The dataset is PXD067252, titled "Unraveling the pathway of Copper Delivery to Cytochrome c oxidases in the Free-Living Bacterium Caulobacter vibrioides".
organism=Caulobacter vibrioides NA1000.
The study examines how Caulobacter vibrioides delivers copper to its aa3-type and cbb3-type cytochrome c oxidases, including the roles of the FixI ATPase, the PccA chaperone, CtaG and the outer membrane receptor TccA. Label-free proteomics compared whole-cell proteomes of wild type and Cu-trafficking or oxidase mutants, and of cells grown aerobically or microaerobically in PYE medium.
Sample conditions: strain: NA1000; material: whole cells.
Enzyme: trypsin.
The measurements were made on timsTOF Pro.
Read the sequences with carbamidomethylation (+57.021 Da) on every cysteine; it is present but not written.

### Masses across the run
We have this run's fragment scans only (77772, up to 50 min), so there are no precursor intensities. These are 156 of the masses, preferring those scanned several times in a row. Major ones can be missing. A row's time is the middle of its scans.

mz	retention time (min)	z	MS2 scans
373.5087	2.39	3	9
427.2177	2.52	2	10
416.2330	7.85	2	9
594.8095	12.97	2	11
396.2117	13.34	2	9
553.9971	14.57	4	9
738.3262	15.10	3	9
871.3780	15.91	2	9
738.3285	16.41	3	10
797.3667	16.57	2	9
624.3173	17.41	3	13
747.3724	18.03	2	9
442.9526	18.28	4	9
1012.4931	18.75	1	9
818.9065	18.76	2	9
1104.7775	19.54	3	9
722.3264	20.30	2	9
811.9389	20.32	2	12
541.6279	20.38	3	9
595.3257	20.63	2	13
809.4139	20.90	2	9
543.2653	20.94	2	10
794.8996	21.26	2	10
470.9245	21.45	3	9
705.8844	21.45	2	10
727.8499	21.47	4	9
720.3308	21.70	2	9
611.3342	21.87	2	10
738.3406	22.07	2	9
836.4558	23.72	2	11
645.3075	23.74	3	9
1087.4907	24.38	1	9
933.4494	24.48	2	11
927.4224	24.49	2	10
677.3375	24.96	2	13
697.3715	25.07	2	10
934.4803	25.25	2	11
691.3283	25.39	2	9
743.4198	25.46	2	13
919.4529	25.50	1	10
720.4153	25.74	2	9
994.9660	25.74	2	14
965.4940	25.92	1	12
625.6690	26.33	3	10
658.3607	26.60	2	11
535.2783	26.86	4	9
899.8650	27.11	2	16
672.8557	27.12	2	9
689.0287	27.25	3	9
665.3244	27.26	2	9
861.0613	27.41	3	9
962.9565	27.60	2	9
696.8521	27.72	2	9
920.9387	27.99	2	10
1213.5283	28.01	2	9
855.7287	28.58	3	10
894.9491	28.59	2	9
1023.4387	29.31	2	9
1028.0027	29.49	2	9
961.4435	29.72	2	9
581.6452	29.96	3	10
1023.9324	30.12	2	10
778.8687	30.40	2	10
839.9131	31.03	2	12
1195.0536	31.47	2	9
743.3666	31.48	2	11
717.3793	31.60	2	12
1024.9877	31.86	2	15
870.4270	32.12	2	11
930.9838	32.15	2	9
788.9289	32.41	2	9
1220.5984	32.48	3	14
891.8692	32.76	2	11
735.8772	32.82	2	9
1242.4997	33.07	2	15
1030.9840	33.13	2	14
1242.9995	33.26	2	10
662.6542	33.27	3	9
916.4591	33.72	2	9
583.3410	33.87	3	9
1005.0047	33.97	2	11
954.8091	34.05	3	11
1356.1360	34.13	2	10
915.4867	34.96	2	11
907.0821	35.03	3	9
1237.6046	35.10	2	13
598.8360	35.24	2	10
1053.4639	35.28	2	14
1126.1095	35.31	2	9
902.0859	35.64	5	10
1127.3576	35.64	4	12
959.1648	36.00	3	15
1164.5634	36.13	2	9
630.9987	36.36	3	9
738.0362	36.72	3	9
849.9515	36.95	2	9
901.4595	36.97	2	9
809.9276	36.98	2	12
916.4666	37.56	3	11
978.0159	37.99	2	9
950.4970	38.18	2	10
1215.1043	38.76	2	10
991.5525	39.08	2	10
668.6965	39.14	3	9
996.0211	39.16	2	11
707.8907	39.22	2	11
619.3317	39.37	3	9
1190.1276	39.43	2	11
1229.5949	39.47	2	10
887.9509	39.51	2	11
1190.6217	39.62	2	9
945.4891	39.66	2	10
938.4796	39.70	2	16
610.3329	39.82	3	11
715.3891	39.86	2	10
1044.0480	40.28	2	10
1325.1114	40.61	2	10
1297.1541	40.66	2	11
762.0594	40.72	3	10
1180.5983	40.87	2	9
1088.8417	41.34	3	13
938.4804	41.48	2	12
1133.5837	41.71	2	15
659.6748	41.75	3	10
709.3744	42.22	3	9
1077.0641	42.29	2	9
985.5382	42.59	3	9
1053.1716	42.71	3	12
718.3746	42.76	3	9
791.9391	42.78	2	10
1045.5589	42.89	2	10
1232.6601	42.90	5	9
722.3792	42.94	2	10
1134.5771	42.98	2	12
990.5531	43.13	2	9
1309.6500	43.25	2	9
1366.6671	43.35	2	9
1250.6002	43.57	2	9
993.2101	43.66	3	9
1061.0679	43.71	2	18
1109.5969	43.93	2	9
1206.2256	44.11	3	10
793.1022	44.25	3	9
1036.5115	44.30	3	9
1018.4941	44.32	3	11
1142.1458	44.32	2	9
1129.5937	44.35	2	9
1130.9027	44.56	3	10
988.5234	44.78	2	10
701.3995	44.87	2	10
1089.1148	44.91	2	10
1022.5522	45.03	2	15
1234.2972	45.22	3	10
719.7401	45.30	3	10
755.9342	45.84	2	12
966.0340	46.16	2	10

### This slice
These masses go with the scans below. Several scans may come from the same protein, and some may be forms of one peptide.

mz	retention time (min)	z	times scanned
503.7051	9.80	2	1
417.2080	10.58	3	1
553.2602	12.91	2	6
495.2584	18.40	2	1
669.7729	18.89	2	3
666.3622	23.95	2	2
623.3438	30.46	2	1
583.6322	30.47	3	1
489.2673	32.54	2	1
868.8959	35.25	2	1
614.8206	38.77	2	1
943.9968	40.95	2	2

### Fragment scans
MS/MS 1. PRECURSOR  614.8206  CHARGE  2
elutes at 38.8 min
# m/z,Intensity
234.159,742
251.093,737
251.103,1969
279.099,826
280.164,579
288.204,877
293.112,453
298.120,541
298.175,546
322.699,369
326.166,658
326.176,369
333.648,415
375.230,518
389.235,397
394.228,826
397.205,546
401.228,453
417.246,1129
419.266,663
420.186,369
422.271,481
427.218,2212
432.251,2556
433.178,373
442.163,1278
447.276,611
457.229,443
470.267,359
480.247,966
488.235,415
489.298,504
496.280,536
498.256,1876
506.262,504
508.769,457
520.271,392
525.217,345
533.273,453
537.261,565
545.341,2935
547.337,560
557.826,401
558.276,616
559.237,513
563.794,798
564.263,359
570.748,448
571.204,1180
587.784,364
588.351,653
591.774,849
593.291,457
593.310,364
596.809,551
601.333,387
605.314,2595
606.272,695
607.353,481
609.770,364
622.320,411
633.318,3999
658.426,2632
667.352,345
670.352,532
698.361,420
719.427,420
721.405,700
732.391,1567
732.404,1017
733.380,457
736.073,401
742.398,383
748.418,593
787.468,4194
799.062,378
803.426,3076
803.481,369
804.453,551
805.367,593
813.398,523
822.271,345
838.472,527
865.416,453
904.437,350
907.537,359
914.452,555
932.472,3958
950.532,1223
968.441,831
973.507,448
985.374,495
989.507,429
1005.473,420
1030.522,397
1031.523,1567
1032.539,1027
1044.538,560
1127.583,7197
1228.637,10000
Interpreted peaks: 545.34 y5 | 658.43 y6 | 787.47 y7 | 950.53 y8 | 279.10 b2 | 442.16 b3 | 571.20 b4 | 251.10 a2
ID: DYYEILGVTR
Assignment confidence: very likely
Protein: Chaperone protein DnaJ (dnaJ, P22305)

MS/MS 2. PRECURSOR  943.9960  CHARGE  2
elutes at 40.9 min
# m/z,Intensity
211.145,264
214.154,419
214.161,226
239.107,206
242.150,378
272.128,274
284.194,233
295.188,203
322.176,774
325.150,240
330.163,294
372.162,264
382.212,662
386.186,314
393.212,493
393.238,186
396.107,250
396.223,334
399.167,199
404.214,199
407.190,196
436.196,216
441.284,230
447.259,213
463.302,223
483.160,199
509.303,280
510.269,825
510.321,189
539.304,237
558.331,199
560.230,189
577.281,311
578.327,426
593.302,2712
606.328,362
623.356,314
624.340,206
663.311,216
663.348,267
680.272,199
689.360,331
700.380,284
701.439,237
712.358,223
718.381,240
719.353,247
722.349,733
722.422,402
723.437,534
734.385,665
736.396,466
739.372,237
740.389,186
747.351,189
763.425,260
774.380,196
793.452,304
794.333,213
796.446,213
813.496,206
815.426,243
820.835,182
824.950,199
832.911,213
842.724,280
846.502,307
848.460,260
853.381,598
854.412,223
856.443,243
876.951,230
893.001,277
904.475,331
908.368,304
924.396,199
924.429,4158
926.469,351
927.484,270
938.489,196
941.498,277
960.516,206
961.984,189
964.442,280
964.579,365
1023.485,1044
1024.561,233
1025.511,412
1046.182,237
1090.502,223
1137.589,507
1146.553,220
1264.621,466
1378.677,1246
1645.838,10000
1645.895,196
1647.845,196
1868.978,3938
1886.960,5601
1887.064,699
Interpreted peaks: 593.30 y5 | 722.35 y6 | 853.38 y7 | 924.43 y8 | 1023.49 y9 | 1264.62 y12 | 1378.68 y13 | 739.37 y14^2+ | 1645.84 y16 | 242.15 b2 | 509.30 b5 | 623.36 b6 | 322.18 b3-NH3 | 393.21 b4-NH3 | 606.33 b6-NH3 | 663.35 b7-NH3 | 734.39 b8-NH3 | 214.15 a2 | 211.15 int. IP | 284.19 int. ALV | 510.27 int. PAVNGA
ID: QIPAVNGALVAMEPYTGR
Assignment confidence: near certain
Protein: Penicillin-binding protein 1A (pbpY, A0A0H3C958)

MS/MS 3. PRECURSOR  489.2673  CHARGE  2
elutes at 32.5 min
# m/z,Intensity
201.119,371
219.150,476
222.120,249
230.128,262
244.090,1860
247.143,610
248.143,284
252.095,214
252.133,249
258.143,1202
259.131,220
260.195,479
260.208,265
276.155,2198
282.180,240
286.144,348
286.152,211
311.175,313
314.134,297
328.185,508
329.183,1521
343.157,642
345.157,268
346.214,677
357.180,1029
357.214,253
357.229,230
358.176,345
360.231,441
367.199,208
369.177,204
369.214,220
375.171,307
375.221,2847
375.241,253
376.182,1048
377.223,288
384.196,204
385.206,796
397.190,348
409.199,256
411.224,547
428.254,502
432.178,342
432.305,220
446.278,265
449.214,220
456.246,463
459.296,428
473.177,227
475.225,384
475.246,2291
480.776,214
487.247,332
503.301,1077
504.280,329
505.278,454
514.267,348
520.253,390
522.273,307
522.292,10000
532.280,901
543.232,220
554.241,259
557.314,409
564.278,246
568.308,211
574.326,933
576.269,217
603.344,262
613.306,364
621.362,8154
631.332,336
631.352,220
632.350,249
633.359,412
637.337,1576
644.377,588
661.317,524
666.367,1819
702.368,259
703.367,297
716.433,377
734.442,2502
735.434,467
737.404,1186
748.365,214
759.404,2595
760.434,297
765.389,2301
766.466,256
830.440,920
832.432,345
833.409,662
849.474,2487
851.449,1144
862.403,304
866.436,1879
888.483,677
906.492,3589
Interpreted peaks: 276.16 y2 | 375.22 y3 | 522.29 y4 | 621.36 y5 | 734.44 y6 | 849.47 y7 | 906.49 y8 | 244.09 b3 | 357.18 b4 | 456.25 b5 | 258.14 y2-H2O | 259.13 y2-NH3 | 357.21 y3-H2O | 504.28 y4-H2O | 603.34 y5-H2O | 716.43 y6-H2O | 832.43 y7-NH3 | 888.48 y8-H2O | 329.18 a4 | 219.15 int. VF-CO | 247.14 int. VF | 328.19 int. DLV | 346.21 int. VFV | 385.21 int. GDLV | 459.30 int. LVFV
ID: AGDLVFVEK
Assignment confidence: near certain
Protein: Penicillin-binding protein 1A (pbpY, A0A0H3C958)

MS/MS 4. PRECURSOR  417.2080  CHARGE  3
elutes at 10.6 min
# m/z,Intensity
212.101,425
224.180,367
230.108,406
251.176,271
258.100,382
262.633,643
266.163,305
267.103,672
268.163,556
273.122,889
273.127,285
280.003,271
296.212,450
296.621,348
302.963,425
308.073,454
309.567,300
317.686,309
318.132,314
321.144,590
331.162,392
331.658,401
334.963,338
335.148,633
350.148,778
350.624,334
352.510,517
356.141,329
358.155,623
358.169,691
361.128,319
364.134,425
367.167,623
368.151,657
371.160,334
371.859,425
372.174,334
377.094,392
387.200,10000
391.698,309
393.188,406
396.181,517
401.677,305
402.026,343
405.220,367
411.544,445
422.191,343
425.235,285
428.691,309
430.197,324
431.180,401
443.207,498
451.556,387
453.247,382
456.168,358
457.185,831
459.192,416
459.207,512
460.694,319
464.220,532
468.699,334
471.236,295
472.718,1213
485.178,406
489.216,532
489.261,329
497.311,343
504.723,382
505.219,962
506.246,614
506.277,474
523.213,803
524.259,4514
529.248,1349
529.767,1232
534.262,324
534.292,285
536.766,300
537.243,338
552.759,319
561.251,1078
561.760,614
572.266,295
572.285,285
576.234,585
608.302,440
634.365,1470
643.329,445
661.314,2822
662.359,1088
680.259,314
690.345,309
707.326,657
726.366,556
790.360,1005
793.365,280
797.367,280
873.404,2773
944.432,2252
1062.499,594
Interpreted peaks: 387.20 y3 | 524.26 y4 | 262.63 y4^2+ | 661.31 y5 | 331.16 y5^2+ | 790.36 y6 | 504.72 y8^2+ | 726.37 b6 | 273.12 y2-NH3 | 506.25 y4-H2O | 460.69 y7-NH3^2+ | 944.43 y8-CH4SO | 472.72 y8-CH4SO^2+ | 552.76 y9-NH3^2+ | 224.18 b2-H2O | 572.27 b5-NH3 | 662.36 b6-CH4SO | 529.25 b9-H2O^2+ | 350.15 int. HPD
ID: KLAM(+15.99)EHHPDR
Assignment confidence: near certain
Protein: Chaperone protein DnaJ (dnaJ, P22305)

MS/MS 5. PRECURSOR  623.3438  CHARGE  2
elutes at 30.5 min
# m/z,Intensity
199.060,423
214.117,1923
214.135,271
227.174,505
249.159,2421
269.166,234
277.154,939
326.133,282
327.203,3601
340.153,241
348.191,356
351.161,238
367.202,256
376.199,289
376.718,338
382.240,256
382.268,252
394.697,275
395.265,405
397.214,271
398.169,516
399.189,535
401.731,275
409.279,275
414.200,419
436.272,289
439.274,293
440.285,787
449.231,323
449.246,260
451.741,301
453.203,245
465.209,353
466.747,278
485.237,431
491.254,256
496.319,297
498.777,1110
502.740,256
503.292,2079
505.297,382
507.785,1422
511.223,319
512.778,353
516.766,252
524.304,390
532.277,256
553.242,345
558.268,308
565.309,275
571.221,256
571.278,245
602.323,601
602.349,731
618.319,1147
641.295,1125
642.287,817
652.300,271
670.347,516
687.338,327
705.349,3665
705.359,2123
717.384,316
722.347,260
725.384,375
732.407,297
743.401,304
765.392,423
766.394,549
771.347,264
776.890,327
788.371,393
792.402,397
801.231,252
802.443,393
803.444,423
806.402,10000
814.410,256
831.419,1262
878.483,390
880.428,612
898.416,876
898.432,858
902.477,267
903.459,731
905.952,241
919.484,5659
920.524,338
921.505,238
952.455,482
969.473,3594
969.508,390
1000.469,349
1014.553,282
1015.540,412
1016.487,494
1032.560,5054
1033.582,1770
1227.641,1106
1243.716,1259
Interpreted peaks: 503.29 y5 | 618.32 y6 | 705.35 y7 | 806.40 y8 | 919.48 y9 | 1032.56 y10 | 214.12 b2 | 327.20 b3 | 440.29 b4 | 743.40 b7 | 1014.55 b10 | 687.34 y7-H2O | 394.70 y8-H2O^2+ | 451.74 y9-NH3^2+ | 1015.54 y10-NH3 | 507.79 y10-H2O^2+ | 524.30 b5-NH3 | 725.38 b7-H2O | 227.17 int. LL
ID: NVLLTSDATVGR
Assignment confidence: near certain
Protein: Penicillin-binding protein 1A (pbpY, A0A0H3C958)

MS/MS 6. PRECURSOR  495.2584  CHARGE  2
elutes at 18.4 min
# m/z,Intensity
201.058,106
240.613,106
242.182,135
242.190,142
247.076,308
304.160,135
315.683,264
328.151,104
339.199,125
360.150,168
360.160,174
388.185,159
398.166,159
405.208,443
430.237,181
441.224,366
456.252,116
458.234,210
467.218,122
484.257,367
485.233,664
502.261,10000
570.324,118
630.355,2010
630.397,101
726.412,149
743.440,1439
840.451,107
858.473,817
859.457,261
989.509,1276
Interpreted peaks: 304.16 y2 | 405.21 y3 | 502.26 y4 | 630.36 y5 | 315.68 y5^2+ | 743.44 y6 | 858.47 y7 | 247.08 b2 | 360.16 b3 | 388.19 y3-NH3 | 484.26 y4-H2O | 485.23 y4-NH3 | 726.41 y6-NH3 | 840.45 y7-H2O | 989.51 parent | 328.15 int. PTE
ID: MDLKPTER
Assignment confidence: near certain
Protein: Penicillin-binding protein 1A (pbpY, A0A0H3C958)

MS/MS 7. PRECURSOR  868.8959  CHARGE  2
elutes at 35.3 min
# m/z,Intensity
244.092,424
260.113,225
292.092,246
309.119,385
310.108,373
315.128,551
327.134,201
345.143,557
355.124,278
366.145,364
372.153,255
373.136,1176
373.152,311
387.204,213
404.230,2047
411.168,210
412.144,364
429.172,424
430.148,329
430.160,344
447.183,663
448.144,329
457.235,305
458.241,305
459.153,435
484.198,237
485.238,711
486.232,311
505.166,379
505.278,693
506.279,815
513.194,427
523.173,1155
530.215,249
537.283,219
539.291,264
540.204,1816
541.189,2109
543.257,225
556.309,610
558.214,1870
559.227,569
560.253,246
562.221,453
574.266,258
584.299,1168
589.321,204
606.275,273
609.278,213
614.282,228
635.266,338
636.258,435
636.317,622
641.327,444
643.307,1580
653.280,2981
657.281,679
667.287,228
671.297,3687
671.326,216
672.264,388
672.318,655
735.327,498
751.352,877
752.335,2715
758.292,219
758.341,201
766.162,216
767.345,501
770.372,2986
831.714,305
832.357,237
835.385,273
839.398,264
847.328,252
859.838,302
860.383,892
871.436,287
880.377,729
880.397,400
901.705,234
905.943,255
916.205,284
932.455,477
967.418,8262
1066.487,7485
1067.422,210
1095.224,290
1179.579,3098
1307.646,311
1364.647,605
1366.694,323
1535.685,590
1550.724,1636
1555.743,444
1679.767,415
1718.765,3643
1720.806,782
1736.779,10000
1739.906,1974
Interpreted peaks: 404.23 y3 | 505.28 y4 | 636.32 y5 | 751.35 y6 | 880.40 y7 | 967.42 y8 | 1066.49 y9 | 1179.58 y10 | 1307.65 y11 | 1364.65 y12 | 1550.72 y14 | 1679.77 y15 | 244.09 b3 | 373.14 b4 | 430.16 b5 | 558.21 b6 | 671.30 b7 | 770.37 b8 | 387.20 y3-NH3 | 767.35 y14-NH3^2+ | 355.12 b4-H2O | 412.14 b5-H2O | 540.20 b6-H2O | 541.19 b6-NH3 | 653.28 b7-H2O | 839.40 b9-H2O | 345.14 a4 | 643.31 a7 | 860.38 parent-NH3^2+ | 1736.78 parent | 315.13 int. EGQ | 372.15 int. GEGQ
ID: GEGEGQIVSEDMTWAK
Assignment confidence: near certain
Protein: Penicillin-binding protein 1A (pbpY, A0A0H3C958)

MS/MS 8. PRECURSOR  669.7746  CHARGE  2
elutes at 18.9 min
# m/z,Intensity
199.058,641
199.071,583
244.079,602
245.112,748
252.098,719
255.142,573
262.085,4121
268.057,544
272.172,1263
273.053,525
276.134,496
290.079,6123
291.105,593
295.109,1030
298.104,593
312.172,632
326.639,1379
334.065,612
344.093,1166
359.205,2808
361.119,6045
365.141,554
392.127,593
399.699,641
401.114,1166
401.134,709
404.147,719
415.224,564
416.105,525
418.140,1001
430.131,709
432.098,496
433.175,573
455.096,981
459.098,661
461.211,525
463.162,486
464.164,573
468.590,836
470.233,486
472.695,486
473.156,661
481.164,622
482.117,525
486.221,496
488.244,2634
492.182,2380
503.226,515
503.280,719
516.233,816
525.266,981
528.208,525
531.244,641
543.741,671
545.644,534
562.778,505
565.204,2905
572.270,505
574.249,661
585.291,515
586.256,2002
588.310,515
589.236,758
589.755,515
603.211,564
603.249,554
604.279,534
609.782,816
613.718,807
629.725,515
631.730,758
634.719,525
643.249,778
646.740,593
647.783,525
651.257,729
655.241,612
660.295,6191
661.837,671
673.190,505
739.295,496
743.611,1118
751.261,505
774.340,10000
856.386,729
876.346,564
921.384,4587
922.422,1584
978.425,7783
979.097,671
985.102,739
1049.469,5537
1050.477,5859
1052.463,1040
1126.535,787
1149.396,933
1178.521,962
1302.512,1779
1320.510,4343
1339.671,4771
Interpreted peaks: 272.17 y2 | 359.21 y3 | 488.24 y4 | 660.30 y6 | 774.34 y7 | 461.21 y8^2+ | 978.43 y9 | 1049.47 y10 | 1178.52 y11 | 589.76 y11^2+ | 290.08 b2 | 361.12 b3 | 418.14 b4 | 565.20 b5 | 255.14 y2-NH3 | 470.23 y4-H2O | 586.26 y5-NH3 | 516.23 y10-H2O^2+ | 262.09 a2 | 276.13 int. AGF | 1050.48 y10 isotope
ID: CEAGFNGDESPR
Assignment confidence: near certain
Protein: Penicillin-binding protein 1A (pbpY, A0A0H3C958)

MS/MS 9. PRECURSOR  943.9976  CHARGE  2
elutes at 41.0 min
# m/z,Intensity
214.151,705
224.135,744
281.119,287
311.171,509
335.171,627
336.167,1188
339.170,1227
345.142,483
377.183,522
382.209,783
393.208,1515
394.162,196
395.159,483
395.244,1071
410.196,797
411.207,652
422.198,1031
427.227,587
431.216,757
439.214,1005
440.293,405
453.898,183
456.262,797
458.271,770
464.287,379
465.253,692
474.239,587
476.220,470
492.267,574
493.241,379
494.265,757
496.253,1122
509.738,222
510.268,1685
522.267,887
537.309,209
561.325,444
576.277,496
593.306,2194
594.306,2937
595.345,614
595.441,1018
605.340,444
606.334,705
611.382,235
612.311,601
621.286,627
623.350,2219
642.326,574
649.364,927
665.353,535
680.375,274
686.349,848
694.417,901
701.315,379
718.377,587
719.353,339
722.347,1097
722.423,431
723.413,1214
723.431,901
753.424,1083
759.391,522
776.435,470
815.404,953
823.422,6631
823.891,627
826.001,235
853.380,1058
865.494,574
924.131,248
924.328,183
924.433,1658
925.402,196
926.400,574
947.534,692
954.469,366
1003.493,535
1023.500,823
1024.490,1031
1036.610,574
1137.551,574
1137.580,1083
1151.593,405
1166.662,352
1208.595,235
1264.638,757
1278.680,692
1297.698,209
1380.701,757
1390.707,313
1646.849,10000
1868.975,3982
Same precursor as scan 2 and at about the same time. Shared peaks include scan 2's b6, y5, y6, y7, y8, y9 and y12.
Interpreted peaks: 496.25 y4 | 593.31 y5 | 722.35 y6 | 853.38 y7 | 924.43 y8 | 1023.50 y9 | 1264.64 y12 | 823.42 y16^2+ | 623.35 b6 | 680.38 b7 | 576.28 y5-NH3 | 393.21 b4-NH3 | 605.34 b6-H2O | 606.33 b6-NH3 | 214.15 a2 | 382.21 int. PAVN | 510.27 int. PAVNGA
ID: QIPAVNGALVAMEPYTGR
Assignment confidence: near certain
Protein: Penicillin-binding protein 1A (pbpY, A0A0H3C958)

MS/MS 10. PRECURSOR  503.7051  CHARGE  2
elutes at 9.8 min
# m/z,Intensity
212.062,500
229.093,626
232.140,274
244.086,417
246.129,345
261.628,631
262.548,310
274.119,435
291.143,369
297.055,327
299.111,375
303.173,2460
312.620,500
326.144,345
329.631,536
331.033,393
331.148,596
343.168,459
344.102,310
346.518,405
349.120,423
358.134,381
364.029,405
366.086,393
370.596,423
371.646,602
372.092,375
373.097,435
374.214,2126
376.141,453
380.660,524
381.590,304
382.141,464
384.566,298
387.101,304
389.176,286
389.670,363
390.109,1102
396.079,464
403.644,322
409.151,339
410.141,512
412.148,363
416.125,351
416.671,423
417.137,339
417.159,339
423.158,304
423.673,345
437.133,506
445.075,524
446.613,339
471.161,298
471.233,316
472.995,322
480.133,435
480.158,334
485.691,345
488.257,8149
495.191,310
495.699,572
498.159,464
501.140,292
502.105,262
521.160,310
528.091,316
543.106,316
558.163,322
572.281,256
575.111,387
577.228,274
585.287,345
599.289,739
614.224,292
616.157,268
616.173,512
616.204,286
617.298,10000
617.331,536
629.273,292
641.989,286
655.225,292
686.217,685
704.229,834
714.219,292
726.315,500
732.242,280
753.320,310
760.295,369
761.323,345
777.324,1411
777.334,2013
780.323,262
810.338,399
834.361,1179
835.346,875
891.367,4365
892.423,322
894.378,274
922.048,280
Interpreted peaks: 232.14 y2 | 303.17 y3 | 374.21 y4 | 488.26 y5 | 617.30 y6 | 777.33 y7 | 389.18 y7^2+ | 834.36 y8 | 891.37 y9 | 390.11 b4 | 704.23 b7 | 471.23 y5-NH3 | 599.29 y6-H2O | 760.30 y7-NH3 | 380.66 y7-NH3^2+ | 372.09 b4-H2O | 501.14 b5-H2O | 616.17 b6-NH3 | 686.22 b7-H2O | 495.19 parent-NH3^2+
ID: N(+0.98)GGCENAAGR
Assignment confidence: near certain
Protein: Chaperone protein DnaJ (dnaJ, P22305)

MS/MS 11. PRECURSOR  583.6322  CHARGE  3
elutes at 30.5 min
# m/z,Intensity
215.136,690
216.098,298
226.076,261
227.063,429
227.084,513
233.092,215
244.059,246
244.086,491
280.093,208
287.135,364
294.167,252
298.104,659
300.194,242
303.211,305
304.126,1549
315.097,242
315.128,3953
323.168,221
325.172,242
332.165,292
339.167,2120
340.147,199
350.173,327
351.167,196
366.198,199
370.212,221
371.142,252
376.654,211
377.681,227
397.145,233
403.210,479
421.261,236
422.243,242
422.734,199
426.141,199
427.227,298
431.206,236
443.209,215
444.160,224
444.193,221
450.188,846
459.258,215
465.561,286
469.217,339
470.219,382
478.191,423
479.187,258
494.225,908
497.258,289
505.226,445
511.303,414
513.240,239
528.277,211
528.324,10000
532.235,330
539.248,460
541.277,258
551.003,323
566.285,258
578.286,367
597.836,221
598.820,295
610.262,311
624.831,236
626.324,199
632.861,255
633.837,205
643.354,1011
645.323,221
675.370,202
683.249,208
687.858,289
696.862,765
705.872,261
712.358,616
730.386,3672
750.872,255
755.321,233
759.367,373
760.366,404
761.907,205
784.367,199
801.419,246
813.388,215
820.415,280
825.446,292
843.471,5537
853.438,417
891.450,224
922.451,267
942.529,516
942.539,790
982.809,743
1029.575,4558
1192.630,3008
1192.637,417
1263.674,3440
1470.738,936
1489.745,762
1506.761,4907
Interpreted peaks: 303.21 y2 | 528.32 y4 | 643.35 y5 | 730.39 y6 | 843.47 y7 | 422.24 y7^2+ | 942.54 y8 | 1029.58 y9 | 1192.63 y10 | 1263.67 y11 | 696.86 y12^2+ | 1506.76 y13 | 511.30 y4-NH3 | 626.32 y5-NH3 | 687.86 y12-H2O^2+ | 1489.75 y13-NH3 | 801.42 y14-H2O^2+ | 339.17 b3-H2O | 340.15 b3-NH3 | 539.25 b5-H2O | 300.19 int. SVL | 350.17 int. YSV
ID: EINEAYSVLSDPQKR
Assignment confidence: near certain
Protein: Chaperone protein DnaJ (dnaJ, P22305)

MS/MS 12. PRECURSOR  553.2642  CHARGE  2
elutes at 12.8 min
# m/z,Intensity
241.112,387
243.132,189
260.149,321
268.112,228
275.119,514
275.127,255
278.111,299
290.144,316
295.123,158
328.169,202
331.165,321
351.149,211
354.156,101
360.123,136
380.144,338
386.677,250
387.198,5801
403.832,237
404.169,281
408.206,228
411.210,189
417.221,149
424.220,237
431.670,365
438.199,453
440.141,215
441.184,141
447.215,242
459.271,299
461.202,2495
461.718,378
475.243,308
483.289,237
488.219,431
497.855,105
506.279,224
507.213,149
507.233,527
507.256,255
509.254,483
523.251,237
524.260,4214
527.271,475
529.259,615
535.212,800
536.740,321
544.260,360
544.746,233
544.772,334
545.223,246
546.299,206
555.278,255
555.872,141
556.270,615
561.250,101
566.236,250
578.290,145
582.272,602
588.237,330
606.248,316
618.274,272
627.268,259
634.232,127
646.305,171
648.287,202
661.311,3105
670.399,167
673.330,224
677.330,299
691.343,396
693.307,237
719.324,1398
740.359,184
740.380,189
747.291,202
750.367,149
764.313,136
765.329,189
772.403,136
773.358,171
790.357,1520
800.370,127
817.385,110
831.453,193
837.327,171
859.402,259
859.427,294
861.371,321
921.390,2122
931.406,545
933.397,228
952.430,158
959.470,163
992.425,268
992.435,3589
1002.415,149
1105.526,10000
Relative to scan 4, this peptide measures about 144.09 Da lighter. The peaks in common include scan 4's y3, y4, y5, y5^2+ and y6. Shifted by that mass: scan 4's b6 to 582.27 (b5 here).
Interpreted peaks: 290.14 y2 | 387.20 y3 | 524.26 y4 | 661.31 y5 | 331.17 y5^2+ | 790.36 y6 | 921.39 y7 | 461.20 y7^2+ | 992.44 y8 | 582.27 b5 | 719.32 b6 | 931.41 b8 | 507.23 y4-NH3 | 386.68 y6-H2O^2+ | 544.26 parent-H2O^2+ | 544.75 parent-NH3^2+ | 1105.53 parent | 404.17 int. EHH
ID: LAMEHHPDR
Assignment confidence: near certain
Protein: Chaperone protein DnaJ (dnaJ, P22305)

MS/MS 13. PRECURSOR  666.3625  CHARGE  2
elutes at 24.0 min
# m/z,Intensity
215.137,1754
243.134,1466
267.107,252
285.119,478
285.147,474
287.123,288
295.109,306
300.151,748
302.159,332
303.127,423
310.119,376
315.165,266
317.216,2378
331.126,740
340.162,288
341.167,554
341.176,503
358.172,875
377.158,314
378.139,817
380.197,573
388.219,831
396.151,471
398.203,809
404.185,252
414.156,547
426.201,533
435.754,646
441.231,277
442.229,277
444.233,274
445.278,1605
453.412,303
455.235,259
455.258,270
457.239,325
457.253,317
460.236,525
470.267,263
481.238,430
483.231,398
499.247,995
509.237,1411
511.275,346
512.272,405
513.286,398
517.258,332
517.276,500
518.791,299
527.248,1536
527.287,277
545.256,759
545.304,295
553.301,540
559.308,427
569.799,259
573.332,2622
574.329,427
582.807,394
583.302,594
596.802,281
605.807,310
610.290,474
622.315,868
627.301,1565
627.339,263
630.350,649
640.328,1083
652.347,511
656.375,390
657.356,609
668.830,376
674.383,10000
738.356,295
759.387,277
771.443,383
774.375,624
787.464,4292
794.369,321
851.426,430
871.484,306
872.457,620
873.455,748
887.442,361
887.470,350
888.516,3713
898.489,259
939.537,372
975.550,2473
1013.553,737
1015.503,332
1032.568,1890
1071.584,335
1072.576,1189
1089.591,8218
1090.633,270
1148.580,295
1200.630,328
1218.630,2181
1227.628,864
Interpreted peaks: 317.22 y3 | 445.28 y4 | 573.33 y5 | 674.38 y6 | 787.46 y7 | 888.52 y8 | 975.55 y9 | 1032.57 y10 | 1089.59 y11 | 545.30 y11^2+ | 1218.63 y12 | 243.13 b2 | 300.15 b3 | 545.26 b6 | 759.39 b8 | 887.44 b9 | 1015.50 b10 | 656.38 y6-H2O | 871.48 y8-NH3 | 435.75 y8-H2O^2+ | 1071.58 y11-H2O | 1072.58 y11-NH3 | 1200.63 y12-H2O | 426.20 b5-H2O | 527.25 b6-H2O | 640.33 b7-H2O | 215.14 a2 | 517.26 a6 | 657.36 parent-H2O^2+ | 303.13 int. GGST | 331.13 int. EGGS | 340.16 int. TQQ-H2O | 358.17 int. TQQ | 457.24 int. TQQV
ID: LEGGSTITQQVAK
Assignment confidence: near certain
Protein: Penicillin-binding protein 1A (pbpY, A0A0H3C958)

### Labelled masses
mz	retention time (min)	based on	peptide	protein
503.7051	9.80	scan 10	N(+0.98)GGCENAAGR	dnaJ
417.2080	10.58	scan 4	KLAM(+15.99)EHHPDR	dnaJ
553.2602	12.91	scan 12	LAMEHHPDR	dnaJ
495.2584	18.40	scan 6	MDLKPTER	pbpY
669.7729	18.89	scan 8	CEAGFNGDESPR	pbpY
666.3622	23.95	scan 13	LEGGSTITQQVAK	pbpY
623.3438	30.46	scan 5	NVLLTSDATVGR	pbpY
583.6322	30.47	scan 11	EINEAYSVLSDPQKR	dnaJ
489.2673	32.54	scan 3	AGDLVFVEK	pbpY
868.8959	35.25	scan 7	GEGEGQIVSEDMTWAK	pbpY
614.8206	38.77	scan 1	DYYEILGVTR	dnaJ
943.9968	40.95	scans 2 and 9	QIPAVNGALVAMEPYTGR	pbpY

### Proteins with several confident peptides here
- Scans 1, 4, 10, 11 and 12: 5 peptides of Chaperone protein DnaJ (dnaJ, P22305). These scans cover residues 3-12, 25-44 and 47-61 of its 385 residues.
- Scans 2, 3, 5, 6, 7, 8, 9 and 13: 7 peptides of Penicillin-binding protein 1A (pbpY, A0A0H3C958). These scans cover residues 1-8, 124-148, 373-388, 395-403, 413-430 and 604-615 of its 789 residues.